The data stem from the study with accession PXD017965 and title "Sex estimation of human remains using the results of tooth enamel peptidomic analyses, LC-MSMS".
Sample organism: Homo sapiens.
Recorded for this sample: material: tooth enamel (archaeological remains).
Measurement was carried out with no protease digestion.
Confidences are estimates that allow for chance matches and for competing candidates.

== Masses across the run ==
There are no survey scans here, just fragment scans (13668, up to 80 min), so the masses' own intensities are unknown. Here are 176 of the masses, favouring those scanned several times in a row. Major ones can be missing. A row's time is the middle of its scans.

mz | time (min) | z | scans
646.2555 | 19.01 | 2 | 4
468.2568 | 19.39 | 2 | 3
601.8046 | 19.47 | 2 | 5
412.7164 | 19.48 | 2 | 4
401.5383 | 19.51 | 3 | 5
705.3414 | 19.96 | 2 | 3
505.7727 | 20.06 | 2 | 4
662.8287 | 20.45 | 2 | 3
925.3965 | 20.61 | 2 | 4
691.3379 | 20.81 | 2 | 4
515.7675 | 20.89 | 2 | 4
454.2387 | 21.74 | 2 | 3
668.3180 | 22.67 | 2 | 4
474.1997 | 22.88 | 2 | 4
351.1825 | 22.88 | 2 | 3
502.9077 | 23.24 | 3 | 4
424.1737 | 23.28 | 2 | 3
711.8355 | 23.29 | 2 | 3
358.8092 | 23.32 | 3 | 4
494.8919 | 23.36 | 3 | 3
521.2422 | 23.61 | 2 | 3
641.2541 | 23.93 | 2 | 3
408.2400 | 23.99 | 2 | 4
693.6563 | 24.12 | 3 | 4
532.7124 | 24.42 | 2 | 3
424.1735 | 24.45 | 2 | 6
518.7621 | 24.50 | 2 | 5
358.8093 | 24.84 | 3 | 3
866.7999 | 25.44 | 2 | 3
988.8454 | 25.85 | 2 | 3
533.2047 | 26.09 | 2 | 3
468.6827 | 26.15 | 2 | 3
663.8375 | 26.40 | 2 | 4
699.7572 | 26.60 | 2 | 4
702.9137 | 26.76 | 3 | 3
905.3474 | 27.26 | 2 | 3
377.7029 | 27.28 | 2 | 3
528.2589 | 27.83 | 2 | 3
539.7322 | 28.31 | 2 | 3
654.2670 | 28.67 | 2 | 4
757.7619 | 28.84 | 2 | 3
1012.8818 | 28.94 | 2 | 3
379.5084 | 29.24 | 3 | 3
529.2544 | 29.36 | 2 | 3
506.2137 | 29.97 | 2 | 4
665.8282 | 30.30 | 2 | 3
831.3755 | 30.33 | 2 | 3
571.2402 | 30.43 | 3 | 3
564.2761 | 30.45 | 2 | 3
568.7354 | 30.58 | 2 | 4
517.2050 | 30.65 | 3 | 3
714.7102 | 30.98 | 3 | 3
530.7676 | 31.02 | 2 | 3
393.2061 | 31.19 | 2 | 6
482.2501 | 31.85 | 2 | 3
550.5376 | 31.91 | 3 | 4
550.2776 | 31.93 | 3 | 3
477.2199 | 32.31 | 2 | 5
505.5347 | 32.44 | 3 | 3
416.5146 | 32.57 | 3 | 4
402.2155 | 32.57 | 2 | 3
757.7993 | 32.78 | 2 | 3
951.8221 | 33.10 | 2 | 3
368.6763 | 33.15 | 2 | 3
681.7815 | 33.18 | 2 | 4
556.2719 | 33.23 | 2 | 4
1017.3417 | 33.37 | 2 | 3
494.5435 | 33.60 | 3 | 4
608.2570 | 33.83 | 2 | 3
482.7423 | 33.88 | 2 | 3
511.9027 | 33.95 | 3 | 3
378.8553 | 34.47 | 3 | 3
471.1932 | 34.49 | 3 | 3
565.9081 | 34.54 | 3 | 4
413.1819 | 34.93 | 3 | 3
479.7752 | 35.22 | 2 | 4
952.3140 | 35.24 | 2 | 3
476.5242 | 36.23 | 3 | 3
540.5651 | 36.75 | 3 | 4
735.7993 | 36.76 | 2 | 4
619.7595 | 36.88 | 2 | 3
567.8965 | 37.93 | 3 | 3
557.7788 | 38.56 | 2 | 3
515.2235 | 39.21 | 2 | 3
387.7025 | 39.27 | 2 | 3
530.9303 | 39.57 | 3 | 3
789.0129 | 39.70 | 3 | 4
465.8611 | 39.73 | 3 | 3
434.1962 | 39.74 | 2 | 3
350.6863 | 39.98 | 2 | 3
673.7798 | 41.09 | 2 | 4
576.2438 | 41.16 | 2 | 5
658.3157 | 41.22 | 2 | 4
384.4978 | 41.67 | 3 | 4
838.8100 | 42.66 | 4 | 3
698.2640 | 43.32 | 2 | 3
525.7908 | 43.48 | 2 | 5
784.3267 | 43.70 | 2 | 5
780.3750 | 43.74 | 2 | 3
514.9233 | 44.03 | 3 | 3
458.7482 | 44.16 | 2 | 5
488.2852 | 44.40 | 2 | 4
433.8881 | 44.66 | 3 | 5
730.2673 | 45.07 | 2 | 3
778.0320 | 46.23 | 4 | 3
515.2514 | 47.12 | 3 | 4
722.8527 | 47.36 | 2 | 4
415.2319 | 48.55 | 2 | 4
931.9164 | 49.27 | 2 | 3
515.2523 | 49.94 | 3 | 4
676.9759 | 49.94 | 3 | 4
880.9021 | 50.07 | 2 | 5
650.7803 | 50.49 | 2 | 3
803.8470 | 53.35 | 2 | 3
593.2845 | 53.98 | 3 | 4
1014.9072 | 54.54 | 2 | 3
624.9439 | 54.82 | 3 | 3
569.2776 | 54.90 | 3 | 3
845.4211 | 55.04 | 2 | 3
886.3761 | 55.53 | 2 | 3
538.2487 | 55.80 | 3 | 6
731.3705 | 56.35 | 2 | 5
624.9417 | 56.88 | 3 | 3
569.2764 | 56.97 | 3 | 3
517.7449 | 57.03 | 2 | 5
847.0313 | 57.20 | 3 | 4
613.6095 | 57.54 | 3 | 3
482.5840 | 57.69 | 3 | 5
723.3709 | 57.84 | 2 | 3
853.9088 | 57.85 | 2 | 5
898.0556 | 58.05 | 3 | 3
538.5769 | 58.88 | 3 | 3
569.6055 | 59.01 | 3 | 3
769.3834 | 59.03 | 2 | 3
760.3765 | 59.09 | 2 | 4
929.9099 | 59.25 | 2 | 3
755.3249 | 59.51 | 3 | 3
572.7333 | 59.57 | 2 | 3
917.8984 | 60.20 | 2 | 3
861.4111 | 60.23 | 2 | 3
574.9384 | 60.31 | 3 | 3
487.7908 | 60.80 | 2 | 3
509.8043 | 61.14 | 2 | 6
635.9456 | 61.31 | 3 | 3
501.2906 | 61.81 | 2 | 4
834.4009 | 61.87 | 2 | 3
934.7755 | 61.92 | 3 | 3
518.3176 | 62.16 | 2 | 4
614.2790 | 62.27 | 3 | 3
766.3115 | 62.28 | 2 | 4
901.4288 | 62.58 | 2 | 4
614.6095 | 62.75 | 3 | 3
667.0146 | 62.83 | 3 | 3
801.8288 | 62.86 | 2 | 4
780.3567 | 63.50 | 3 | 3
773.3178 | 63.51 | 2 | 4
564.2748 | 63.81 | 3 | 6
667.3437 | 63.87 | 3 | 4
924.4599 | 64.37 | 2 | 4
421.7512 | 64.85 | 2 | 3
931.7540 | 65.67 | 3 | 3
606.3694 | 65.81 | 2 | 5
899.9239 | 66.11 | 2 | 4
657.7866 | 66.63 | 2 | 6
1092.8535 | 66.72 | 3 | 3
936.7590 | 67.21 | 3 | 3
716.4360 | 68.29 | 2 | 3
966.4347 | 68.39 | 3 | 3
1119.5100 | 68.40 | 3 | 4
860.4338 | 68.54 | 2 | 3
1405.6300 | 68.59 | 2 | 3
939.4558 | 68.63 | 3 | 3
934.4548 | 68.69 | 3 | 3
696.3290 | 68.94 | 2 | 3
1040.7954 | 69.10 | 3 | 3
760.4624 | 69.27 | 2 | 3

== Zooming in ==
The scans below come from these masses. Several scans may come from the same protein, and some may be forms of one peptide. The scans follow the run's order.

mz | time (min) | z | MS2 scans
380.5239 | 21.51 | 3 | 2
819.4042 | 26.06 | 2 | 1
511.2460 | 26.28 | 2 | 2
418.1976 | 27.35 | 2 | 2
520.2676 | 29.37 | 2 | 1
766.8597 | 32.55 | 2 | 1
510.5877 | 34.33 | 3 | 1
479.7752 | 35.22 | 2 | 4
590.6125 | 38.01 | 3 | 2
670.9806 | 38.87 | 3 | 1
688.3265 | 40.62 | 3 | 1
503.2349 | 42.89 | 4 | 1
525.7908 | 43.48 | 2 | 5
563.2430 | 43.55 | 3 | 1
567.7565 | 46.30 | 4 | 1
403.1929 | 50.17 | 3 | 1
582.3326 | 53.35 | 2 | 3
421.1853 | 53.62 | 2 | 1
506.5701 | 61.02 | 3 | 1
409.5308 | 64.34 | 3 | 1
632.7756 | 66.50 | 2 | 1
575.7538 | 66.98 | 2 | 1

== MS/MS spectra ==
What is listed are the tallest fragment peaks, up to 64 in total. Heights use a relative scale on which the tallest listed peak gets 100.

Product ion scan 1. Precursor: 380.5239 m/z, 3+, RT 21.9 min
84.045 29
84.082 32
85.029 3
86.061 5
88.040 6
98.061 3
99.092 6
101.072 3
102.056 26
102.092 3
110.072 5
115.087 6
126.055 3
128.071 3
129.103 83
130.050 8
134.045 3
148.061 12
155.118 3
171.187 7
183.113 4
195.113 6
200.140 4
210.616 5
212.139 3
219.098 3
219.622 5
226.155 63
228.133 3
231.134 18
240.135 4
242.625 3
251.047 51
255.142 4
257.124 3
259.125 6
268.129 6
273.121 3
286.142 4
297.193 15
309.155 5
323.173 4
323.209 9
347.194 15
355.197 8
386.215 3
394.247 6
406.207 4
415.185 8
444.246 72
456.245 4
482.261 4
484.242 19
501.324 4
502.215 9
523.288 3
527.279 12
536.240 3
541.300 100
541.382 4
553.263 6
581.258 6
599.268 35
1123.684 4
What it could be:
1. PKEEDPPKAE (confidence 0.99)
From: Enamelin (ENAM, Q9NRM1)
Peak annotations:
84.045 29 immonium E-18
84.082 32 immonium K-17
85.029 3 none
86.061 5 none
88.040 6 immonium D
98.061 3 none
99.092 6 none
101.072 3 none
102.056 26 immonium E
102.092 3 none
110.072 5 none
115.087 6 none
126.055 3 none
128.071 3 none
129.103 83 none
130.050 8 y1-18
134.045 3 none
148.061 12 y1
155.118 3 none
171.187 7 none
183.113 4 none
195.113 6 int. PP
200.140 4 int. KA
210.616 5 none
212.139 3 none
219.098 3 y2
219.622 5 none
226.155 63 b2
228.133 3 none
231.134 18 none
240.135 4 none
242.625 3 b4^2
251.047 51 none
255.142 4 none
257.124 3 none
259.125 6 none
268.129 6 none
273.121 3 none
286.142 4 none
297.193 15 int. PKA
309.155 5 none
323.173 4 none
323.209 9 int. PPK
347.194 15 y3
355.197 8 b3
386.215 3 none
394.247 6 int. PPKA
406.207 4 none
415.185 8 none
444.246 72 y4
456.245 4 a4
482.261 4 none
484.242 19 b4
501.324 4 none
502.215 9 int. KEED
523.288 3 y5-18
527.279 12 none
536.240 3 none
541.300 100 y5
541.382 4 none
553.263 6 none
581.258 6 b5-18
599.268 35 b5
1123.684 4 none

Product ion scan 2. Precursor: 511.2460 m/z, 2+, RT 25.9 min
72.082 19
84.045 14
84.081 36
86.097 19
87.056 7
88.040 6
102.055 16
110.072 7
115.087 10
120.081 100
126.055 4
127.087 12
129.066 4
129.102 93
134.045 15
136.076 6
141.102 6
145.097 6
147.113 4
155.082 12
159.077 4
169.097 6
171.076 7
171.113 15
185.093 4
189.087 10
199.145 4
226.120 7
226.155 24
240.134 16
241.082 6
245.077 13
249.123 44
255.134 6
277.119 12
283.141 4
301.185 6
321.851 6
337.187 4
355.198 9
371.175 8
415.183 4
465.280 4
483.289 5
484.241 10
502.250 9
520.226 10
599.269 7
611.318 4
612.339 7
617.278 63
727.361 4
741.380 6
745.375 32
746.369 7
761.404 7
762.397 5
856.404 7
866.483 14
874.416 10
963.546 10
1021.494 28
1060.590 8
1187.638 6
What it could be:
1. FEKPKEED (confidence 0.99)
From: Enamelin (ENAM, Q9NRM1)
Peak annotations:
72.082 19 none
84.045 14 immonium E-18
84.081 36 immonium K-17
86.097 19 none
87.056 7 none
88.040 6 immonium D
102.055 16 immonium E
110.072 7 none
115.087 10 none
120.081 100 immonium F
126.055 4 none
127.087 12 none
129.066 4 none
129.102 93 none
134.045 15 y1
136.076 6 none
141.102 6 none
145.097 6 none
147.113 4 none
155.082 12 none
159.077 4 none
169.097 6 none
171.076 7 none
171.113 15 none
185.093 4 none
189.087 10 none
199.145 4 none
226.120 7 none
226.155 24 none
240.134 16 none
241.082 6 none
245.077 13 y2-18
249.123 44 a2
255.134 6 none
277.119 12 b2
283.141 4 none
301.185 6 none
321.851 6 none
337.187 4 int. EKP-18
355.198 9 int. EKP
371.175 8 none
415.183 4 none
465.280 4 none
483.289 5 none
484.241 10 int. PKEE
502.250 9 none
520.226 10 y4
599.269 7 y5-18
611.318 4 none
612.339 7 none
617.278 63 y5
727.361 4 y6-18
741.380 6 none
745.375 32 y6
746.369 7 none
761.404 7 none
762.397 5 none
856.404 7 y7-18
866.483 14 none
874.416 10 y7
963.546 10 none
1021.494 28 none
1060.590 8 none
1187.638 6 none

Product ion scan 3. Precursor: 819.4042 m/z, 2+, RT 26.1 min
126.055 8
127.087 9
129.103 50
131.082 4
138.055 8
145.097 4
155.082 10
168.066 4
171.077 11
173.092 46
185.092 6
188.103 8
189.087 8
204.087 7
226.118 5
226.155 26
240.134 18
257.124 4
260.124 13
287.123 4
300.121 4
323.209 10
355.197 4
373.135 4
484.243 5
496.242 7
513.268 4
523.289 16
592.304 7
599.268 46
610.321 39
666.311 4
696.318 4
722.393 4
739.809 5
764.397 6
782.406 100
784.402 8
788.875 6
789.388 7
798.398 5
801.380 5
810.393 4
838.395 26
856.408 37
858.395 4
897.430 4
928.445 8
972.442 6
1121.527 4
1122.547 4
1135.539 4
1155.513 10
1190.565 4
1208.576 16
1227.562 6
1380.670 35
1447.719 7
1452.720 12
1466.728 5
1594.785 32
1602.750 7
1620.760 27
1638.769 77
What it could be:
1. EKPKEEDPPKAESPG (confidence 0.99)
From: Enamelin (ENAM, Q9NRM1)
Peak annotations:
126.055 8 none
127.087 9 none
129.103 50 none
131.082 4 none
138.055 8 none
145.097 4 none
155.082 10 y2-18
168.066 4 none
171.077 11 none
173.092 46 y2
185.092 6 none
188.103 8 none
189.087 8 none
204.087 7 none
226.118 5 none
226.155 26 none
240.134 18 b2-18
257.124 4 none
260.124 13 y3
287.123 4 none
300.121 4 none
323.209 10 int. PPK
355.197 4 b3
373.135 4 none
484.243 5 int. PKEE
496.242 7 none
513.268 4 int. PKAES
523.289 16 int. PPKAE
592.304 7 none
599.268 46 int. PKEED
610.321 39 int. PPKAES
666.311 4 none
696.318 4 int. PKEEDP
722.393 4 none
739.809 5 none
764.397 6 y8-18
782.406 100 y8
784.402 8 none
788.875 6 none
789.388 7 none
798.398 5 none
801.380 5 none
810.393 4 prec-18^2
838.395 26 b7-18
856.408 37 b7
858.395 4 none
897.430 4 y9
928.445 8 none
972.442 6 none
1121.527 4 none
1122.547 4 none
1135.539 4 none
1155.513 10 y11
1190.565 4 none
1208.576 16 none
1227.562 6 none
1380.670 35 y13
1447.719 7 b13-18
1452.720 12 none
1466.728 5 none
1594.785 32 none
1602.750 7 none
1620.760 27 none
1638.769 77 none

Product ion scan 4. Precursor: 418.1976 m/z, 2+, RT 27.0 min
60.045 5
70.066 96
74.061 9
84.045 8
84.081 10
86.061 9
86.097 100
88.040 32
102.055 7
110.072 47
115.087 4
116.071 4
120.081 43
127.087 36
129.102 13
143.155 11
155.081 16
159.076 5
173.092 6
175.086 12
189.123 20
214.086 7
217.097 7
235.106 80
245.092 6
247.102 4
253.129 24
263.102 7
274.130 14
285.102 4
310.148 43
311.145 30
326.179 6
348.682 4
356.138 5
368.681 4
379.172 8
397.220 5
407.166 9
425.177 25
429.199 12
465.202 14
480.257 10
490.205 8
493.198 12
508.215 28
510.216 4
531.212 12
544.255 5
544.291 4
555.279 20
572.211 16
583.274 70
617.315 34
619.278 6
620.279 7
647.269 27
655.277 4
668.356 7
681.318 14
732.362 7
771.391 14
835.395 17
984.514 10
What it could be:
1. GPHM[+15.9949]AHLG (confidence 0.99)
From: Enamelin (ENAM, Q9NRM1)
Peak annotations:
60.045 5 none
70.066 96 immonium P
74.061 9 none
84.045 8 none
84.081 10 none
86.061 9 none
86.097 100 immonium L/I
88.040 32 none
102.055 7 none
110.072 47 immonium H
115.087 4 none
116.071 4 none
120.081 43 none
127.087 36 a2
129.102 13 none
143.155 11 none
155.081 16 b2
159.076 5 none
173.092 6 none
175.086 12 none
189.123 20 y2
214.086 7 none
217.097 7 none
235.106 80 none
245.092 6 none
247.102 4 none
253.129 24 none
263.102 7 none
274.130 14 b3-18
285.102 4 none
310.148 43 none
311.145 30 none
326.179 6 y3
348.682 4 none
356.138 5 int. HM[+15.9949]A
368.681 4 none
379.172 8 none
397.220 5 y4
407.166 9 none
425.177 25 none
429.199 12 none
465.202 14 none
480.257 10 y5-64
490.205 8 none
493.198 12 int. HM[+15.9949]AH
508.215 28 none
510.216 4 b5
531.212 12 none
544.255 5 y5
544.291 4 none
555.279 20 none
572.211 16 none
583.274 70 b6-64
617.315 34 y6-64
619.278 6 a6
620.279 7 none
647.269 27 b6
655.277 4 none
668.356 7 none
681.318 14 y6
732.362 7 none
771.391 14 none
835.395 17 none
984.514 10 none

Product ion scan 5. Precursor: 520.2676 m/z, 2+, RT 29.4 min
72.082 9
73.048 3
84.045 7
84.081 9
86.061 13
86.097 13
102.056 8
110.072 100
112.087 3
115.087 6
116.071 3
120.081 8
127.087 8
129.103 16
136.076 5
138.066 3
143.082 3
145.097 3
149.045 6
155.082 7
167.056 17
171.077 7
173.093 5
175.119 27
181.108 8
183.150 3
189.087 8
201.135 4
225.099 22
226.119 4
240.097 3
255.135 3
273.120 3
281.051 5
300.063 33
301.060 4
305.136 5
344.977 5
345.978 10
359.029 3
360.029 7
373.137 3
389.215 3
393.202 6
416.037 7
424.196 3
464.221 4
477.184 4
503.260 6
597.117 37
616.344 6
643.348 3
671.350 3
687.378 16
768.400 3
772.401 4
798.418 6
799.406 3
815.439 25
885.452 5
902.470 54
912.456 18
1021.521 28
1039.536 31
What it could be:
1. HSQAINVDR (confidence 0.99)
From: Amelogenin, Y isoform (AMELY, Q99218)
Peak annotations:
72.082 9 immonium V
73.048 3 none
84.045 7 immonium Q-17
84.081 9 none
86.061 13 none
86.097 13 immonium L/I
102.056 8 none
110.072 100 immonium H
112.087 3 immonium R-17
115.087 6 none
116.071 3 none
120.081 8 none
127.087 8 none
129.103 16 none
136.076 5 none
138.066 3 none
143.082 3 none
145.097 3 none
149.045 6 none
155.082 7 none
167.056 17 none
171.077 7 none
173.093 5 none
175.119 27 y1
181.108 8 none
183.150 3 none
189.087 8 none
201.135 4 none
225.099 22 b2
226.119 4 none
240.097 3 none
255.135 3 none
273.120 3 y2-17
281.051 5 none
300.063 33 none
301.060 4 none
305.136 5 none
344.977 5 none
345.978 10 none
359.029 3 none
360.029 7 none
373.137 3 none
389.215 3 y3
393.202 6 none
416.037 7 none
424.196 3 b4
464.221 4 none
477.184 4 none
503.260 6 y4
597.117 37 none
616.344 6 y5
643.348 3 none
671.350 3 none
687.378 16 y6
768.400 3 none
772.401 4 none
798.418 6 y7-17
799.406 3 none
815.439 25 y7
885.452 5 y8-17
902.470 54 y8
912.456 18 none
1021.521 28 none
1039.536 31 prec

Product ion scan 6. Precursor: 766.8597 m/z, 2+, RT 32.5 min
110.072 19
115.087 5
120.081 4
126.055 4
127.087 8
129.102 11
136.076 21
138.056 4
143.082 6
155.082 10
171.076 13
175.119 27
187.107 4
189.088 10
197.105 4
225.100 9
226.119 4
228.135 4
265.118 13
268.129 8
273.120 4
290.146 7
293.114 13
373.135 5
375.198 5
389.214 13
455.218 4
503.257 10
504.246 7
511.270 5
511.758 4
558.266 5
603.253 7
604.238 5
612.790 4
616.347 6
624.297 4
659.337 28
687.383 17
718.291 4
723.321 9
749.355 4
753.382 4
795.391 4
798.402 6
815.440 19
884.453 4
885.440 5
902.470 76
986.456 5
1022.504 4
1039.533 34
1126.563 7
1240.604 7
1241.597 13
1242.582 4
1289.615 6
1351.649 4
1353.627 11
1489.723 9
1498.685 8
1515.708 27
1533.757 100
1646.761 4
Against scan 5, this peptide measures about 493.18 Da heavier. Shared peaks include scan 5's y1, y3, y4, y5, y6, y7 and y8.
What it could be:
1. YENSHSQAINVDR (confidence 0.99)
From: Amelogenin, Y isoform (AMELY, Q99218)
Peak annotations:
110.072 19 immonium H
115.087 5 none
120.081 4 none
126.055 4 none
127.087 8 none
129.102 11 none
136.076 21 immonium Y
138.056 4 none
143.082 6 none
155.082 10 none
171.076 13 none
175.119 27 y1
187.107 4 none
189.088 10 none
197.105 4 int. SH-28
225.100 9 int. SH
226.119 4 none
228.135 4 int. IN
265.118 13 a2
268.129 8 none
273.120 4 y2-17
290.146 7 y2
293.114 13 b2
373.135 5 none
375.198 5 none
389.214 13 y3
455.218 4 none
503.257 10 y4
504.246 7 none
511.270 5 y9-18^2
511.758 4 y9-17^2
558.266 5 none
603.253 7 none
604.238 5 none
612.790 4 none
616.347 6 y5
624.297 4 none
659.337 28 none
687.383 17 y6
718.291 4 none
723.321 9 none
749.355 4 none
753.382 4 none
795.391 4 none
798.402 6 y7-17
815.440 19 y7
884.453 4 y8-18
885.440 5 y8-17
902.470 76 y8
986.456 5 none
1022.504 4 y9-17
1039.533 34 y9
1126.563 7 y10
1240.604 7 y11
1241.597 13 none
1242.582 4 none
1289.615 6 none
1351.649 4 y12-18
1353.627 11 none
1489.723 9 none
1498.685 8 none
1515.708 27 none
1533.757 100 none
1646.761 4 none

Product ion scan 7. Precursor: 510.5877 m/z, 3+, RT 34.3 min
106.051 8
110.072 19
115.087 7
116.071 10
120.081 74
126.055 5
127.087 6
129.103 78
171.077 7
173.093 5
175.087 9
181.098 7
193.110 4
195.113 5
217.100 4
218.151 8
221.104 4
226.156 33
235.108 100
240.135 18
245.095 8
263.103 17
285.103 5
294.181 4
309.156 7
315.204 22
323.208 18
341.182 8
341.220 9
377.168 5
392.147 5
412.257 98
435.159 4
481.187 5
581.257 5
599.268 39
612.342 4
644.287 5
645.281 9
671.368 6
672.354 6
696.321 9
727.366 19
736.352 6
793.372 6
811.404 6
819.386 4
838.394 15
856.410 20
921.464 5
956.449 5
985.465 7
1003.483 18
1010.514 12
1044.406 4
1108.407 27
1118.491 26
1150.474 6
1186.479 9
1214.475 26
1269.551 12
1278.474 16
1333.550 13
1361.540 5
What it could be:
1. DFEKPKEEDPPKA (confidence 0.99)
From: Enamelin (ENAM, Q9NRM1)
Peak annotations:
106.051 8 none
110.072 19 none
115.087 7 none
116.071 10 none
120.081 74 immonium F
126.055 5 none
127.087 6 none
129.103 78 none
171.077 7 none
173.093 5 none
175.087 9 none
181.098 7 none
193.110 4 none
195.113 5 int. PP
217.100 4 none
218.151 8 y2
221.104 4 none
226.156 33 int. KP
235.108 100 a2
240.135 18 none
245.095 8 b2-18
263.103 17 b2
285.103 5 none
294.181 4 none
309.156 7 none
315.204 22 y3
323.208 18 int. PPK
341.182 8 none
341.220 9 none
377.168 5 none
392.147 5 b3
412.257 98 y4
435.159 4 none
481.187 5 none
581.257 5 none
599.268 39 int. PKEED
612.342 4 none
644.287 5 none
645.281 9 none
671.368 6 none
672.354 6 none
696.321 9 int. PKEEDP
727.366 19 none
736.352 6 none
793.372 6 none
811.404 6 none
819.386 4 none
838.394 15 none
856.410 20 none
921.464 5 none
956.449 5 none
985.465 7 b8-18
1003.483 18 b8
1010.514 12 y9
1044.406 4 none
1108.407 27 none
1118.491 26 none
1150.474 6 none
1186.479 9 none
1214.475 26 none
1269.551 12 none
1278.474 16 none
1333.550 13 none
1361.540 5 none

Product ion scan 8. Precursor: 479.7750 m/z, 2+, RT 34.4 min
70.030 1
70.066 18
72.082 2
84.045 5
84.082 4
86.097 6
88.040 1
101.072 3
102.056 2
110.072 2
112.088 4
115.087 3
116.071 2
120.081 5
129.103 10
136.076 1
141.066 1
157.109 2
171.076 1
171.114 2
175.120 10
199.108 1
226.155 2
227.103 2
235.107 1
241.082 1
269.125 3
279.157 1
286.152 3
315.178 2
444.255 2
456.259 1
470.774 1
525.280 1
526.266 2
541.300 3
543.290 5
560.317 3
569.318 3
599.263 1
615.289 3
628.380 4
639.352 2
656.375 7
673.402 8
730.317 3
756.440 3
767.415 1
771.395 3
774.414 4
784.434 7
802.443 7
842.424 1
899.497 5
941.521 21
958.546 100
What it could be:
1. ERLGSLQR (confidence 0.85)
2. REAVSQLR (confidence 0.10)
From: Rootletin (CROCC, Q5TZA2)
Peak annotations, taking the likeliest candidate:
70.030 1 none
70.066 18 none
72.082 2 none
84.045 5 immonium E-18
84.082 4 none
86.097 6 immonium L/I
88.040 1 none
101.072 3 immonium Q
102.056 2 a1
110.072 2 none
112.088 4 immonium R-17
115.087 3 none
116.071 2 none
120.081 5 none
129.103 10 none
136.076 1 none
141.066 1 none
157.109 2 y1-18
171.076 1 none
171.114 2 none
175.120 10 y1
199.108 1 none
226.155 2 none
227.103 2 none
235.107 1 none
241.082 1 none
269.125 3 b2-17
279.157 1 none
286.152 3 b2
315.178 2 none
444.255 2 none
456.259 1 b4
470.774 1 prec-18^2
525.280 1 b5-18
526.266 2 b5-17
541.300 3 none
543.290 5 b5
560.317 3 y5
569.318 3 none
599.263 1 none
615.289 3 none
628.380 4 a6
639.352 2 b6-17
656.375 7 b6
673.402 8 y6
730.317 3 none
756.440 3 a7
767.415 1 b7-17
771.395 3 none
774.414 4 none
784.434 7 b7
802.443 7 none
842.424 1 none
899.497 5 none
941.521 21 none
958.546 100 prec

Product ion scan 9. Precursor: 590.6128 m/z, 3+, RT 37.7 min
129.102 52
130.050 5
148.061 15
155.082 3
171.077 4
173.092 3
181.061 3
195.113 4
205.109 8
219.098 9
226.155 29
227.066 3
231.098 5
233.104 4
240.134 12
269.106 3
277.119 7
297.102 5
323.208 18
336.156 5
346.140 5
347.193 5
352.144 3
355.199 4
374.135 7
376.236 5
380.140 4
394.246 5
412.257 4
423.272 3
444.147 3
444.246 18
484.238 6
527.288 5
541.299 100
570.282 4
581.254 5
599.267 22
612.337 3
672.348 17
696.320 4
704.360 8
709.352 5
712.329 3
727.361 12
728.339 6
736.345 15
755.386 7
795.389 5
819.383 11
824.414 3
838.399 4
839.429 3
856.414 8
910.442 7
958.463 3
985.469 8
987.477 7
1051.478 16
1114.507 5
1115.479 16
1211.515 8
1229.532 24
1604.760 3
Compared with scan 1, the neutral mass is about 630.27 Da heavier. The peaks in common include that scan's y1, y2, y3, y4 and y5. Moved by the same mass: scan 1's b2 to 856.414 (b7 here), b3 to 985.469 (b8 here), b4 to 1114.507 (b9 here), b5 to 1229.532 (b10 here).
What it could be:
1. [-17.0265]-QDFEKPKEEDPPKAE (confidence 0.99)
From: Enamelin (ENAM, Q9NRM1)
Peak annotations:
129.102 52 none
130.050 5 y1-18
148.061 15 y1
155.082 3 none
171.077 4 none
173.092 3 none
181.061 3 none
195.113 4 int. PP
205.109 8 none
219.098 9 y2
226.155 29 int. KP
227.066 3 b2
231.098 5 none
233.104 4 none
240.134 12 none
269.106 3 none
277.119 7 int. FE
297.102 5 none
323.208 18 int. PPK
336.156 5 none
346.140 5 a3
347.193 5 y3
352.144 3 none
355.199 4 int. EKP
374.135 7 b3
376.236 5 none
380.140 4 none
394.246 5 int. PPKA
412.257 4 none
423.272 3 none
444.147 3 none
444.246 18 y4
484.238 6 int. PKEE
527.288 5 none
541.299 100 y5
570.282 4 y10^2
581.254 5 none
599.267 22 int. PKEED
612.337 3 none
672.348 17 none
696.320 4 int. PKEEDP
704.360 8 none
709.352 5 none
712.329 3 b12^2
727.361 12 none
728.339 6 none
736.345 15 none
755.386 7 none
795.389 5 none
819.383 11 none
824.414 3 none
838.399 4 none
839.429 3 none
856.414 8 b7
910.442 7 none
958.463 3 none
985.469 8 b8
987.477 7 none
1051.478 16 none
1114.507 5 b9
1115.479 16 none
1211.515 8 b10-18
1229.532 24 b10
1604.760 3 b14-18

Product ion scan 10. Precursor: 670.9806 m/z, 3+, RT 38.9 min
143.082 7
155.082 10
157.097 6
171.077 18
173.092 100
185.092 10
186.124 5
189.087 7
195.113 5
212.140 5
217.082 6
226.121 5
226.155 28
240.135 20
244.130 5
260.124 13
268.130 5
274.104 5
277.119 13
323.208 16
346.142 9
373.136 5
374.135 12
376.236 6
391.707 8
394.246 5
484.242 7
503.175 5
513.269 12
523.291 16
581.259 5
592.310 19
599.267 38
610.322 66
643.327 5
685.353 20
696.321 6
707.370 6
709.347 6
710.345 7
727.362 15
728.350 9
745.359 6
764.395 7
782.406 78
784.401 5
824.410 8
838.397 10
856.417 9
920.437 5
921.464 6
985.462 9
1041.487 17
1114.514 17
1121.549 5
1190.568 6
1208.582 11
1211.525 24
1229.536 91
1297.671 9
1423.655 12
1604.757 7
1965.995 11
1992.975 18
Relative to scan 9, the neutral mass is about 241.10 Da heavier. Shared peaks include that scan's b3, b7, b8, b9 and b10. Moved by the same mass: that scan's y4 to 685.353 (y7 here), y5 to 782.406 (y8 here).
What it could be:
1. [-17.0265]-QDFEKPKEEDPPKAESPG (confidence 0.99)
From: Enamelin (ENAM, Q9NRM1)
Peak annotations:
143.082 7 none
155.082 10 y2-18
157.097 6 int. SP-28
171.077 18 none
173.092 100 y2
185.092 10 int. SP
186.124 5 none
189.087 7 int. ES-28
195.113 5 int. PP
212.140 5 none
217.082 6 int. ES
226.121 5 none
226.155 28 int. KP
240.135 20 none
244.130 5 none
260.124 13 y3
268.130 5 none
274.104 5 none
277.119 13 int. FE
323.208 16 int. PPK
346.142 9 a3
373.136 5 none
374.135 12 b3
376.236 6 none
391.707 8 y8^2
394.246 5 int. PPKA
484.242 7 int. PKEE
503.175 5 b4
513.269 12 int. PKAES
523.291 16 int. PPKAE
581.259 5 none
592.310 19 none
599.267 38 int. PKEED
610.322 66 int. PPKAES
643.327 5 none
685.353 20 y7
696.321 6 int. PKEEDP
707.370 6 none
709.347 6 none
710.345 7 none
727.362 15 none
728.350 9 none
745.359 6 none
764.395 7 y8-18
782.406 78 y8
784.401 5 none
824.410 8 none
838.397 10 none
856.417 9 b7
920.437 5 none
921.464 6 none
985.462 9 b8
1041.487 17 none
1114.514 17 b9
1121.549 5 none
1190.568 6 none
1208.582 11 none
1211.525 24 b10-18
1229.536 91 b10
1297.671 9 none
1423.655 12 none
1604.757 7 b14-18
1965.995 11 none
1992.975 18 none

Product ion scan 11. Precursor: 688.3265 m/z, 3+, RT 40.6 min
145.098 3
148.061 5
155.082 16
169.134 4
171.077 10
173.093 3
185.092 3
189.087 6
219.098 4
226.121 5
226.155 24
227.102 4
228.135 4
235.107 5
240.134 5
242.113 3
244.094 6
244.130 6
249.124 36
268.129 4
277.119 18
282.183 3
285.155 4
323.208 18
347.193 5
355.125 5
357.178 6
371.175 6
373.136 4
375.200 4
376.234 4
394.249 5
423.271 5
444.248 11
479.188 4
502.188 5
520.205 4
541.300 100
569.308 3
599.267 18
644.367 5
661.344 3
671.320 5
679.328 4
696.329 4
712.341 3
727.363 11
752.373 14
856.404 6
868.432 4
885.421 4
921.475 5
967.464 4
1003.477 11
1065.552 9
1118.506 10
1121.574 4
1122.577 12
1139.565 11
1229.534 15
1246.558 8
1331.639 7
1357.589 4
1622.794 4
Compared with scan 1, the neutral mass is about 923.41 Da heavier. Recurring here: scan 1's y1, y2, y3, y4 and y5.
What it could be:
1. FEQDFEKPKEEDPPKAE (confidence 0.99)
From: Enamelin (ENAM, Q9NRM1)
Peak annotations:
145.098 3 none
148.061 5 y1
155.082 16 none
169.134 4 none
171.077 10 none
173.093 3 none
185.092 3 none
189.087 6 none
219.098 4 y2
226.121 5 none
226.155 24 none
227.102 4 none
228.135 4 none
235.107 5 none
240.134 5 none
242.113 3 none
244.094 6 none
244.130 6 none
249.124 36 a2
268.129 4 none
277.119 18 b2
282.183 3 none
285.155 4 none
323.208 18 int. PPK
347.193 5 y3
355.125 5 int. EQD-18
357.178 6 none
371.175 6 none
373.136 4 int. EQD
375.200 4 none
376.234 4 none
394.249 5 int. PPKA
423.271 5 none
444.248 11 y4
479.188 4 none
502.188 5 none
520.205 4 b4
541.300 100 y5
569.308 3 none
599.267 18 int. PKEED
644.367 5 none
661.344 3 none
671.320 5 none
679.328 4 none
696.329 4 none
712.341 3 none
727.363 11 none
752.373 14 none
856.404 6 none
868.432 4 none
885.421 4 y15-17^2
921.475 5 none
967.464 4 none
1003.477 11 none
1065.552 9 none
1118.506 10 none
1121.574 4 none
1122.577 12 none
1139.565 11 y10
1229.534 15 none
1246.558 8 none
1331.639 7 none
1357.589 4 none
1622.794 4 none

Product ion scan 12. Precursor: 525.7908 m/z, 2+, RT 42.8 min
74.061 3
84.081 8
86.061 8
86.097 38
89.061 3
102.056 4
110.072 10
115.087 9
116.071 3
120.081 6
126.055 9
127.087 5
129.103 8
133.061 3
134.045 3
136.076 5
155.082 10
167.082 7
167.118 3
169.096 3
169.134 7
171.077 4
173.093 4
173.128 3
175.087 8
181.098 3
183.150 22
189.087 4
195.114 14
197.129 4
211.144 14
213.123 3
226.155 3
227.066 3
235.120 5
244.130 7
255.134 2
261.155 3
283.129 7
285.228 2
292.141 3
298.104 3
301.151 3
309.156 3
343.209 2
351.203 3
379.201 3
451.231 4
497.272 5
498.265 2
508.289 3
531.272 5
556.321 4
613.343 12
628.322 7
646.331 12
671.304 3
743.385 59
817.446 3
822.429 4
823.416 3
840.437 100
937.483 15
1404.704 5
What it could be:
1. LPPPGYGRPP (confidence 0.99)
From: Enamelin (ENAM, Q9NRM1)
Peak annotations:
74.061 3 none
84.081 8 none
86.061 8 none
86.097 38 immonium L/I
89.061 3 none
102.056 4 none
110.072 10 none
115.087 9 none
116.071 3 y1
120.081 6 none
126.055 9 none
127.087 5 int. PG-28
129.103 8 none
133.061 3 none
134.045 3 none
136.076 5 immonium Y
155.082 10 int. PG
167.082 7 none
167.118 3 none
169.096 3 none
169.134 7 none
171.077 4 none
173.093 4 none
173.128 3 none
175.087 8 none
181.098 3 none
183.150 22 a2
189.087 4 none
195.114 14 y2-18
197.129 4 none
211.144 14 b2
213.123 3 y2
226.155 3 none
227.066 3 none
235.120 5 none
244.130 7 none
255.134 2 none
261.155 3 none
283.129 7 none
285.228 2 none
292.141 3 none
298.104 3 none
301.151 3 none
309.156 3 none
343.209 2 none
351.203 3 none
379.201 3 none
451.231 4 none
497.272 5 none
498.265 2 none
508.289 3 none
531.272 5 int. PGYGR
556.321 4 none
613.343 12 none
628.322 7 int. PPGYGR
646.331 12 y6
671.304 3 none
743.385 59 y7
817.446 3 none
822.429 4 none
823.416 3 y8-17
840.437 100 y8
937.483 15 y9
1404.704 5 none

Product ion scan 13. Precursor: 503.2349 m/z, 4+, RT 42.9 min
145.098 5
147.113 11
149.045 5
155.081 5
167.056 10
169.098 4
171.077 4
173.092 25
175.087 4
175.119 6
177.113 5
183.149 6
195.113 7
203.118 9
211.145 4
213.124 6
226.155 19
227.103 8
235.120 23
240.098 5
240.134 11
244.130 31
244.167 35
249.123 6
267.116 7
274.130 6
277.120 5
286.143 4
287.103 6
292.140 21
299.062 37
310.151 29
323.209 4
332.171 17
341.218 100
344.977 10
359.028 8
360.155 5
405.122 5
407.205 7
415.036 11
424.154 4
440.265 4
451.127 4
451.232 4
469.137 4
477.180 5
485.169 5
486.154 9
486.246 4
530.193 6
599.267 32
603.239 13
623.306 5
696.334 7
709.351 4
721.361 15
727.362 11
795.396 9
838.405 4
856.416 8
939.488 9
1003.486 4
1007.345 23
What it could be:
1. M[+15.9949]FEQDFEKPKEEDPPK (confidence 0.90)
From: Enamelin (ENAM, Q9NRM1)
Peak annotations:
145.098 5 none
147.113 11 y1
149.045 5 none
155.081 5 none
167.056 10 none
169.098 4 none
171.077 4 none
173.092 25 none
175.087 4 none
175.119 6 none
177.113 5 none
183.149 6 none
195.113 7 none
203.118 9 none
211.145 4 none
213.124 6 none
226.155 19 y2-18
227.103 8 none
235.120 23 none
240.098 5 none
240.134 11 none
244.130 31 none
244.167 35 y2
249.123 6 none
267.116 7 a2
274.130 6 none
277.120 5 none
286.143 4 none
287.103 6 none
292.140 21 none
299.062 37 none
310.151 29 none
323.209 4 y3-18
332.171 17 none
341.218 100 y3
344.977 10 none
359.028 8 none
360.155 5 b3-64
405.122 5 none
407.205 7 none
415.036 11 none
424.154 4 b3
440.265 4 none
451.127 4 none
451.232 4 none
469.137 4 none
477.180 5 none
485.169 5 none
486.154 9 none
486.246 4 none
530.193 6 none
599.267 32 int. PKEED
603.239 13 b5-64
623.306 5 none
696.334 7 none
709.351 4 none
721.361 15 none
727.362 11 none
795.396 9 none
838.405 4 none
856.416 8 none
939.488 9 y8
1003.486 4 none
1007.345 23 none

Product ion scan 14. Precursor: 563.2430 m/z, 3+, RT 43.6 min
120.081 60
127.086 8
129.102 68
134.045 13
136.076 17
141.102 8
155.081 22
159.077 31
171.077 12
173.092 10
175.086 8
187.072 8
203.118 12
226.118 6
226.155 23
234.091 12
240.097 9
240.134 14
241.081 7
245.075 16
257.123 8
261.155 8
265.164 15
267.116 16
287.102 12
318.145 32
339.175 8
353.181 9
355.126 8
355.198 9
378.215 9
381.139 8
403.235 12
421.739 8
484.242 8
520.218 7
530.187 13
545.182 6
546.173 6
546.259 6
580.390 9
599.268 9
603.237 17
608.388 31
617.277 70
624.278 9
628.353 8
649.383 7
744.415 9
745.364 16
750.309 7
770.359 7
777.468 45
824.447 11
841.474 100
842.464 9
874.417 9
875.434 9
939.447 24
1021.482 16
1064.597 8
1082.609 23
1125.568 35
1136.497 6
Relative to scan 2, this peptide measures about 666.23 Da heavier. Recurring here: that scan's y1, y4, y5, y6 and y7.
What it could be:
1. M[+15.9949]FEQDFEKPKEED (confidence 0.99)
From: Enamelin (ENAM, Q9NRM1)
Peak annotations:
120.081 60 immonium F
127.086 8 none
129.102 68 none
134.045 13 y1
136.076 17 none
141.102 8 none
155.081 22 none
159.077 31 none
171.077 12 none
173.092 10 none
175.086 8 none
187.072 8 none
203.118 12 none
226.118 6 none
226.155 23 none
234.091 12 none
240.097 9 none
240.134 14 none
241.081 7 none
245.075 16 y2-18
257.123 8 none
261.155 8 none
265.164 15 none
267.116 16 a2
287.102 12 none
318.145 32 none
339.175 8 none
353.181 9 none
355.126 8 none
355.198 9 int. EKP
378.215 9 none
381.139 8 none
403.235 12 none
421.739 8 none
484.242 8 int. PKEE
520.218 7 y4
530.187 13 none
545.182 6 none
546.173 6 none
546.259 6 none
580.390 9 none
599.268 9 y5-18
603.237 17 b5-64
608.388 31 none
617.277 70 y5
624.278 9 y10-17^2
628.353 8 none
649.383 7 none
744.415 9 none
745.364 16 y6
750.309 7 b6-64
770.359 7 none
777.468 45 none
824.447 11 none
841.474 100 none
842.464 9 none
874.417 9 y7
875.434 9 none
939.447 24 none
1021.482 16 y8
1064.597 8 none
1082.609 23 none
1125.568 35 none
1136.497 6 y9

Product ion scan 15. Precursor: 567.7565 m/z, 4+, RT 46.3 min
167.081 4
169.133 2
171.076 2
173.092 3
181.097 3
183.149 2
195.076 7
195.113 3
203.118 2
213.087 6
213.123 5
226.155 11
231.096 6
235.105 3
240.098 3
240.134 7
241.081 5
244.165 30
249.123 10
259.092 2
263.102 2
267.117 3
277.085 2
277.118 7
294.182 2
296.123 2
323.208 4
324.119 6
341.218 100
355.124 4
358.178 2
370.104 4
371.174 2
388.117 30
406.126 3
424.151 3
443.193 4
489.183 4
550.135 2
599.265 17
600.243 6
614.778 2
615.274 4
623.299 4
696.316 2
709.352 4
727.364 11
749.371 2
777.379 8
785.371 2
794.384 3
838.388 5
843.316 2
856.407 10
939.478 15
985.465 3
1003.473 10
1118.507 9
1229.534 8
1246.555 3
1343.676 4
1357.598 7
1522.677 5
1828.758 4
Relative to scan 13, this peptide measures about 258.09 Da heavier. The peaks in common include that scan's y2, y3 and y8.
What it could be:
1. EEM[+15.9949]FEQDFEKPKEEDPPK (confidence 0.90)
From: Enamelin (ENAM, Q9NRM1)
Peak annotations:
167.081 4 none
169.133 2 none
171.076 2 none
173.092 3 none
181.097 3 none
183.149 2 none
195.076 7 none
195.113 3 int. PP
203.118 2 none
213.087 6 int. DP
213.123 5 none
226.155 11 y2-18
231.096 6 a2
235.105 3 int. DF-28
240.098 3 none
240.134 7 none
241.081 5 b2-18
244.165 30 y2
249.123 10 int. FE-28
259.092 2 b2
263.102 2 int. DF
267.117 3 none
277.085 2 int. EM[+15.9949]
277.118 7 int. FE
294.182 2 none
296.123 2 none
323.208 4 y3-18
324.119 6 none
341.218 100 y3
355.124 4 none
358.178 2 none
370.104 4 none
371.174 2 none
388.117 30 b3-18
406.126 3 b3
424.151 3 int. EM[+15.9949]F
443.193 4 none
489.183 4 none
550.135 2 none
599.265 17 int. PKEED
600.243 6 none
614.778 2 none
615.274 4 none
623.299 4 none
696.316 2 y6-18
709.352 4 none
727.364 11 none
749.371 2 none
777.379 8 none
785.371 2 y13-17^2
794.384 3 none
838.388 5 none
843.316 2 none
856.407 10 none
939.478 15 y8
985.465 3 none
1003.473 10 none
1118.507 9 none
1229.534 8 none
1246.555 3 none
1343.676 4 y11
1357.598 7 none
1522.677 5 none
1828.758 4 none

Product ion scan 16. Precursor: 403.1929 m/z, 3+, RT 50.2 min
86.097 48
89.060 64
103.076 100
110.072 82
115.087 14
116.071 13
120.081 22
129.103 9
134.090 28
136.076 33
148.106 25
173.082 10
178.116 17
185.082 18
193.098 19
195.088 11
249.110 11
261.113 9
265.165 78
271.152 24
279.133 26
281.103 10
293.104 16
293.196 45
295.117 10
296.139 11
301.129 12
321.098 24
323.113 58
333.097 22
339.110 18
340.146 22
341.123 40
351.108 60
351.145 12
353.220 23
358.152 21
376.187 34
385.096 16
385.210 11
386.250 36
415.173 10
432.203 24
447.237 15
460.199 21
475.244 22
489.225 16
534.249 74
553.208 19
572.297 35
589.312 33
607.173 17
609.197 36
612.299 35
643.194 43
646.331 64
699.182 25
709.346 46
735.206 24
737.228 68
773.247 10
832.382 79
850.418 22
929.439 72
What it could be:
1. GYHGFGGRPPY (confidence 0.99)
From: Enamelin (ENAM, Q9NRM1)
Peak annotations:
86.097 48 none
89.060 64 none
103.076 100 none
110.072 82 immonium H
115.087 14 none
116.071 13 none
120.081 22 immonium F
129.103 9 none
134.090 28 none
136.076 33 immonium Y
148.106 25 none
173.082 10 none
178.116 17 none
185.082 18 none
193.098 19 a2
195.088 11 none
249.110 11 none
261.113 9 none
265.165 78 none
271.152 24 int. GGR
279.133 26 y2
281.103 10 none
293.104 16 none
293.196 45 none
295.117 10 none
296.139 11 none
301.129 12 b6-18^2
321.098 24 none
323.113 58 none
333.097 22 none
339.110 18 none
340.146 22 b3-18
341.123 40 none
351.108 60 none
351.145 12 none
353.220 23 none
358.152 21 b3
376.187 34 y3
385.096 16 none
385.210 11 none
386.250 36 none
415.173 10 b4
432.203 24 none
447.237 15 none
460.199 21 none
475.244 22 none
489.225 16 none
534.249 74 none
553.208 19 none
572.297 35 none
589.312 33 y5
607.173 17 none
609.197 36 none
612.299 35 none
643.194 43 none
646.331 64 y6
699.182 25 none
709.346 46 none
735.206 24 none
737.228 68 none
773.247 10 none
832.382 79 b8
850.418 22 y8
929.439 72 b9

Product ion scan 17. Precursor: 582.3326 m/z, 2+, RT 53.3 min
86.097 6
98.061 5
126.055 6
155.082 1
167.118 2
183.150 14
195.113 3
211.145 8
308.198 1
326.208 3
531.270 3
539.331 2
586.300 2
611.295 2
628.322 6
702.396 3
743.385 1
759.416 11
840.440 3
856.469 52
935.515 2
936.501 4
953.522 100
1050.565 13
Against scan 12, this peptide measures about 113.08 Da heavier. Shared peaks include that scan's b2. Shifted by that mass: scan 12's y2 to 326.208 (y3 here), y6 to 759.416 (y7 here), y7 to 856.469 (y8 here), y8 to 953.522 (y9 here).
What it could be:
1. LPPPGYGRPPI (confidence 0.99)
From: Enamelin (ENAM, Q9NRM1)
Peak annotations:
86.097 6 immonium L/I
98.061 5 none
126.055 6 none
155.082 1 int. PG
167.118 2 int. PP-28
183.150 14 a2
195.113 3 int. PP
211.145 8 b2
308.198 1 b3
326.208 3 y3
531.270 3 int. PGYGR
539.331 2 y5
586.300 2 none
611.295 2 none
628.322 6 int. PPGYGR
702.396 3 y6
743.385 1 none
759.416 11 y7
840.440 3 none
856.469 52 y8
935.515 2 b9
936.501 4 y9-17
953.522 100 y9
1050.565 13 none

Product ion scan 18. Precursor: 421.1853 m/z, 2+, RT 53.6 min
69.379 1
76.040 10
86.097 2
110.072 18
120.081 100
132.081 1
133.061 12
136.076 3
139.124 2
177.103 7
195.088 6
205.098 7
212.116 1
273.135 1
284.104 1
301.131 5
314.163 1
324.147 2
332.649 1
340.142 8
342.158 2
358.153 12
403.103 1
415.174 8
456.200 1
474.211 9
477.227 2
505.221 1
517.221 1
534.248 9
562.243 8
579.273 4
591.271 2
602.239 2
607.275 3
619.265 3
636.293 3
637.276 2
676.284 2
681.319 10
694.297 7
What it could be:
1. FGYHGFGG (confidence 0.99)
From: Enamelin (ENAM, Q9NRM1)
Peak annotations:
69.379 1 none
76.040 10 y1
86.097 2 none
110.072 18 immonium H
120.081 100 immonium F
132.081 1 none
133.061 12 y2
136.076 3 immonium Y
139.124 2 none
177.103 7 a2
195.088 6 int. HG
205.098 7 b2
212.116 1 none
273.135 1 int. YH-28
284.104 1 none
301.131 5 int. YH
314.163 1 none
324.147 2 none
332.649 1 none
340.142 8 none
342.158 2 int. HGF
358.153 12 int. GYH
403.103 1 none
415.174 8 int. GYHG
456.200 1 none
474.211 9 y5
477.227 2 a4
505.221 1 b4
517.221 1 none
534.248 9 a5
562.243 8 b5
579.273 4 none
591.271 2 none
602.239 2 none
607.275 3 none
619.265 3 none
636.293 3 none
637.276 2 y6
676.284 2 none
681.319 10 none
694.297 7 y7

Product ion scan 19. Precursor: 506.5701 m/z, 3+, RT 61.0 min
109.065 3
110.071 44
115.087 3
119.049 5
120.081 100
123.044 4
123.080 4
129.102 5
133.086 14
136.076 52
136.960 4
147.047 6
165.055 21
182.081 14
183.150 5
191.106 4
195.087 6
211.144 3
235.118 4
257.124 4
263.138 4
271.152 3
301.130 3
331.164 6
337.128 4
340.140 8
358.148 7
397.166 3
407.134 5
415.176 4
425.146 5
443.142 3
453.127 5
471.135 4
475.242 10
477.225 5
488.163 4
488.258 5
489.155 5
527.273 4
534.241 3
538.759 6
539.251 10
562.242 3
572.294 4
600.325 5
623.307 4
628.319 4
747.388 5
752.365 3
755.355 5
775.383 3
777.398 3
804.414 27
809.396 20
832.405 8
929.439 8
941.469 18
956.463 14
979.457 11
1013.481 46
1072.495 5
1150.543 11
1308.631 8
Compared with scan 18, this peptide measures about 676.33 Da heavier. Recurring here: scan 18's b5. Moved by the same mass: that scan's y1 to 752.365 (y6 here), y2 to 809.396 (y7 here), y5 to 1150.543 (y10 here).
What it could be:
1. FGYHGFGGRPPYY (confidence 0.99)
From: Enamelin (ENAM, Q9NRM1)
Peak annotations:
109.065 3 none
110.071 44 immonium H
115.087 3 none
119.049 5 none
120.081 100 immonium F
123.044 4 none
123.080 4 none
129.102 5 none
133.086 14 none
136.076 52 immonium Y
136.960 4 none
147.047 6 none
165.055 21 none
182.081 14 y1
183.150 5 none
191.106 4 none
195.087 6 int. HG
211.144 3 none
235.118 4 none
257.124 4 none
263.138 4 none
271.152 3 int. GGR
301.130 3 int. YH
331.164 6 none
337.128 4 none
340.140 8 none
358.148 7 none
397.166 3 none
407.134 5 none
415.176 4 int. GYHG
425.146 5 none
443.142 3 none
453.127 5 none
471.135 4 none
475.242 10 none
477.225 5 none
488.163 4 none
488.258 5 none
489.155 5 none
527.273 4 none
534.241 3 none
538.759 6 b10^2
539.251 10 y4
562.242 3 b5
572.294 4 none
600.325 5 none
623.307 4 none
628.319 4 none
747.388 5 none
752.365 3 y6
755.355 5 none
775.383 3 none
777.398 3 none
804.414 27 none
809.396 20 y7
832.405 8 none
929.439 8 none
941.469 18 none
956.463 14 y8
979.457 11 b9
1013.481 46 y9
1072.495 5 none
1150.543 11 y10
1308.631 8 none

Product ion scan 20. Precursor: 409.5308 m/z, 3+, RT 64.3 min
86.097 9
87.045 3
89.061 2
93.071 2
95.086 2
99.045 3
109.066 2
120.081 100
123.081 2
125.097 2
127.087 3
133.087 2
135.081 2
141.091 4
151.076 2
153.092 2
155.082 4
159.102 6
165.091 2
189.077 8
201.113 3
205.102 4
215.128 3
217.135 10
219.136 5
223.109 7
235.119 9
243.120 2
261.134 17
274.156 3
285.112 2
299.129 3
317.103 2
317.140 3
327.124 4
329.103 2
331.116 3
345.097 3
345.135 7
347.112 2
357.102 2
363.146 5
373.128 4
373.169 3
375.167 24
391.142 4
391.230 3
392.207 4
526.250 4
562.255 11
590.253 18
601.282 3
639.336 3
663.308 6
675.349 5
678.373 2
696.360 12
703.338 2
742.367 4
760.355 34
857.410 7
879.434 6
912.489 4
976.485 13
What it could be:
1. PHM[+15.9949]AHLGPFFG (confidence 0.99)
From: Enamelin (ENAM, Q9NRM1)
Peak annotations:
86.097 9 immonium L/I
87.045 3 none
89.061 2 none
93.071 2 none
95.086 2 none
99.045 3 none
109.066 2 none
120.081 100 immonium F
123.081 2 none
125.097 2 none
127.087 3 int. GP-28
133.087 2 none
135.081 2 none
141.091 4 none
151.076 2 none
153.092 2 none
155.082 4 int. GP
159.102 6 none
165.091 2 none
189.077 8 none
201.113 3 none
205.102 4 none
215.128 3 none
217.135 10 none
219.136 5 none
223.109 7 y2
235.119 9 b2
243.120 2 none
261.134 17 none
274.156 3 none
285.112 2 none
299.129 3 none
317.103 2 none
317.140 3 none
327.124 4 none
329.103 2 none
331.116 3 none
345.097 3 none
345.135 7 none
347.112 2 none
357.102 2 none
363.146 5 none
373.128 4 none
373.169 3 none
375.167 24 none
391.142 4 none
391.230 3 none
392.207 4 none
526.250 4 b5-64
562.255 11 a5
590.253 18 b5
601.282 3 none
639.336 3 b6-64
663.308 6 none
675.349 5 none
678.373 2 none
696.360 12 b7-64
703.338 2 b6
742.367 4 none
760.355 34 b7
857.410 7 b8
879.434 6 none
912.489 4 none
976.485 13 none

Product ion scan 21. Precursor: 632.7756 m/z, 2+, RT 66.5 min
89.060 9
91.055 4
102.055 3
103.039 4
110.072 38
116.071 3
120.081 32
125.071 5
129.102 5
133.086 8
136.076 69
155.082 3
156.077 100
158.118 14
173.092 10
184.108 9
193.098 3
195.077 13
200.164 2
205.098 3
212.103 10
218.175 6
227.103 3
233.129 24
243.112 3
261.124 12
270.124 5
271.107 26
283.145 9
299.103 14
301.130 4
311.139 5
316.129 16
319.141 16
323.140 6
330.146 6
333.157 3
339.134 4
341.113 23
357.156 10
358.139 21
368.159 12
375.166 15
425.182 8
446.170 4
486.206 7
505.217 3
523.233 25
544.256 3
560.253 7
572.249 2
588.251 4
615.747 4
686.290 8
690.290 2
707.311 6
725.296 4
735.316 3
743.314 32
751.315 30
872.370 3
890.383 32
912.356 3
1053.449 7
What it could be:
1. NPYFGYFGYH (confidence 0.99)
From: Enamelin (ENAM, Q9NRM1)
Peak annotations:
89.060 9 none
91.055 4 none
102.055 3 none
103.039 4 none
110.072 38 immonium H
116.071 3 none
120.081 32 immonium F
125.071 5 none
129.102 5 none
133.086 8 none
136.076 69 immonium Y
155.082 3 none
156.077 100 y1
158.118 14 none
173.092 10 none
184.108 9 a2
193.098 3 none
195.077 13 b2-17
200.164 2 none
205.098 3 int. FG
212.103 10 b2
218.175 6 none
227.103 3 none
233.129 24 int. PY-28
243.112 3 none
261.124 12 int. PY
270.124 5 none
271.107 26 none
283.145 9 int. YF-28
299.103 14 none
301.130 4 y2-18
311.139 5 int. YF
316.129 16 none
319.141 16 y2
323.140 6 none
330.146 6 none
333.157 3 none
339.134 4 none
341.113 23 none
357.156 10 b3-18
358.139 21 b3-17
368.159 12 int. YFG
375.166 15 b3
425.182 8 int. GYFG
446.170 4 none
486.206 7 none
505.217 3 y4-18
523.233 25 y4
544.256 3 none
560.253 7 none
572.249 2 none
588.251 4 none
615.747 4 none
686.290 8 y5
690.290 2 none
707.311 6 none
725.296 4 b6-17
735.316 3 none
743.314 32 y6
751.315 30 none
872.370 3 b7-17
890.383 32 y7
912.356 3 none
1053.449 7 y8

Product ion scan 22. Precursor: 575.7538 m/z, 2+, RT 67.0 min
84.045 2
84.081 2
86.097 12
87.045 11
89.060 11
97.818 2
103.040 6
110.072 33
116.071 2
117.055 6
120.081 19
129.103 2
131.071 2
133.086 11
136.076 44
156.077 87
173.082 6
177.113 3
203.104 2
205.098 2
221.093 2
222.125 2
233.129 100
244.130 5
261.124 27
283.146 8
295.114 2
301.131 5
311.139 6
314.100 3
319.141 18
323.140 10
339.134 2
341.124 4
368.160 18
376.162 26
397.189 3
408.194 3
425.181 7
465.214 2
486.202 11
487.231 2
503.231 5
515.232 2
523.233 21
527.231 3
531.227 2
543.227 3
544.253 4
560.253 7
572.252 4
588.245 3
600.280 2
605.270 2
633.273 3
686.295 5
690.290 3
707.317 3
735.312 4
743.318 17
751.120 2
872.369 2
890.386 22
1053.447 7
Compared with scan 21, the neutral mass is about 114.04 Da lighter. Shared peaks include that scan's y1, y2, y4, y5, y6, y7 and y8. Moved by the same mass: that scan's b3 to 261.124 (b2 here).
What it could be:
1. PYFGYFGYH (confidence 0.99)
From: Enamelin (ENAM, Q9NRM1)
Peak annotations:
84.045 2 none
84.081 2 none
86.097 12 none
87.045 11 none
89.060 11 none
97.818 2 none
103.040 6 none
110.072 33 immonium H
116.071 2 none
117.055 6 none
120.081 19 immonium F
129.103 2 none
131.071 2 none
133.086 11 none
136.076 44 immonium Y
156.077 87 y1
173.082 6 none
177.113 3 none
203.104 2 none
205.098 2 int. FG
221.093 2 int. GY
222.125 2 none
233.129 100 a2
244.130 5 none
261.124 27 b2
283.146 8 int. YF-28
295.114 2 none
301.131 5 y2-18
311.139 6 int. YF
314.100 3 none
319.141 18 y2
323.140 10 none
339.134 2 none
341.124 4 none
368.160 18 int. YFG
376.162 26 y3
397.189 3 none
408.194 3 b3
425.181 7 int. GYFG
465.214 2 b4
486.202 11 none
487.231 2 none
503.231 5 none
515.232 2 int. FGYF
523.233 21 y4
527.231 3 y8^2
531.227 2 int. YFGY
543.227 3 none
544.253 4 none
560.253 7 none
572.252 4 none
588.245 3 none
600.280 2 none
605.270 2 none
633.273 3 none
686.295 5 y5
690.290 3 none
707.317 3 none
735.312 4 none
743.318 17 y6
751.120 2 none
872.369 2 none
890.386 22 y7
1053.447 7 y8

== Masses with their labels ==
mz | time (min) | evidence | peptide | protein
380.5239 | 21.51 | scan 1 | PKEEDPPKAE | ENAM
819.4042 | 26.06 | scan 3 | EKPKEEDPPKAESPG | ENAM
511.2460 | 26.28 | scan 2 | FEKPKEED | ENAM
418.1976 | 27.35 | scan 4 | GPHM[+15.9949]AHLG | ENAM
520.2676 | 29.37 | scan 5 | HSQAINVDR | AMELY
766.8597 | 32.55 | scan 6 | YENSHSQAINVDR | AMELY
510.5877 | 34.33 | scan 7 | DFEKPKEEDPPKA | ENAM
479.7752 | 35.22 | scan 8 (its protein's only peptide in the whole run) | ERLGSLQR | CROCC (rests on one peptide)
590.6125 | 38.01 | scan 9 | [-17.0265]-QDFEKPKEEDPPKAE | ENAM
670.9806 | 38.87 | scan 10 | [-17.0265]-QDFEKPKEEDPPKAESPG | ENAM
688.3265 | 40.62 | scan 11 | FEQDFEKPKEEDPPKAE | ENAM
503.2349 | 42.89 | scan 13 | M[+15.9949]FEQDFEKPKEEDPPK | ENAM
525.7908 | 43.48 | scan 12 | LPPPGYGRPP | ENAM
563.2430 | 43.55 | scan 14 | M[+15.9949]FEQDFEKPKEED | ENAM
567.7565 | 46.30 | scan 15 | EEM[+15.9949]FEQDFEKPKEEDPPK | ENAM
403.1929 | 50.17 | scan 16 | GYHGFGGRPPY | ENAM
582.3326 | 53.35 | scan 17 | LPPPGYGRPPI | ENAM
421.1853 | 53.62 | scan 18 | FGYHGFGG | ENAM
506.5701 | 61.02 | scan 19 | FGYHGFGGRPPYY | ENAM
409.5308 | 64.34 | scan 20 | PHM[+15.9949]AHLGPFFG | ENAM
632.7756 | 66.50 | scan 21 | NPYFGYFGYH | ENAM
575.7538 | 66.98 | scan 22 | PYFGYFGYH | ENAM

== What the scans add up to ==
- Scans 1, 2, 3, 4, 7, 9, 10, 11, 12, 13, 14, 15, 16, 17, 18, 19, 20, 21 and 22: 19 peptides of Enamelin (ENAM, Q9NRM1). These scans cover residues 68-79, 180-190, 197-215 and 217-239 of its 1142 residues.
- Scans 5 and 6: 2 peptides of Amelogenin, Y isoform (AMELY, Q99218). These scans cover residues 33-45 of its 206 residues.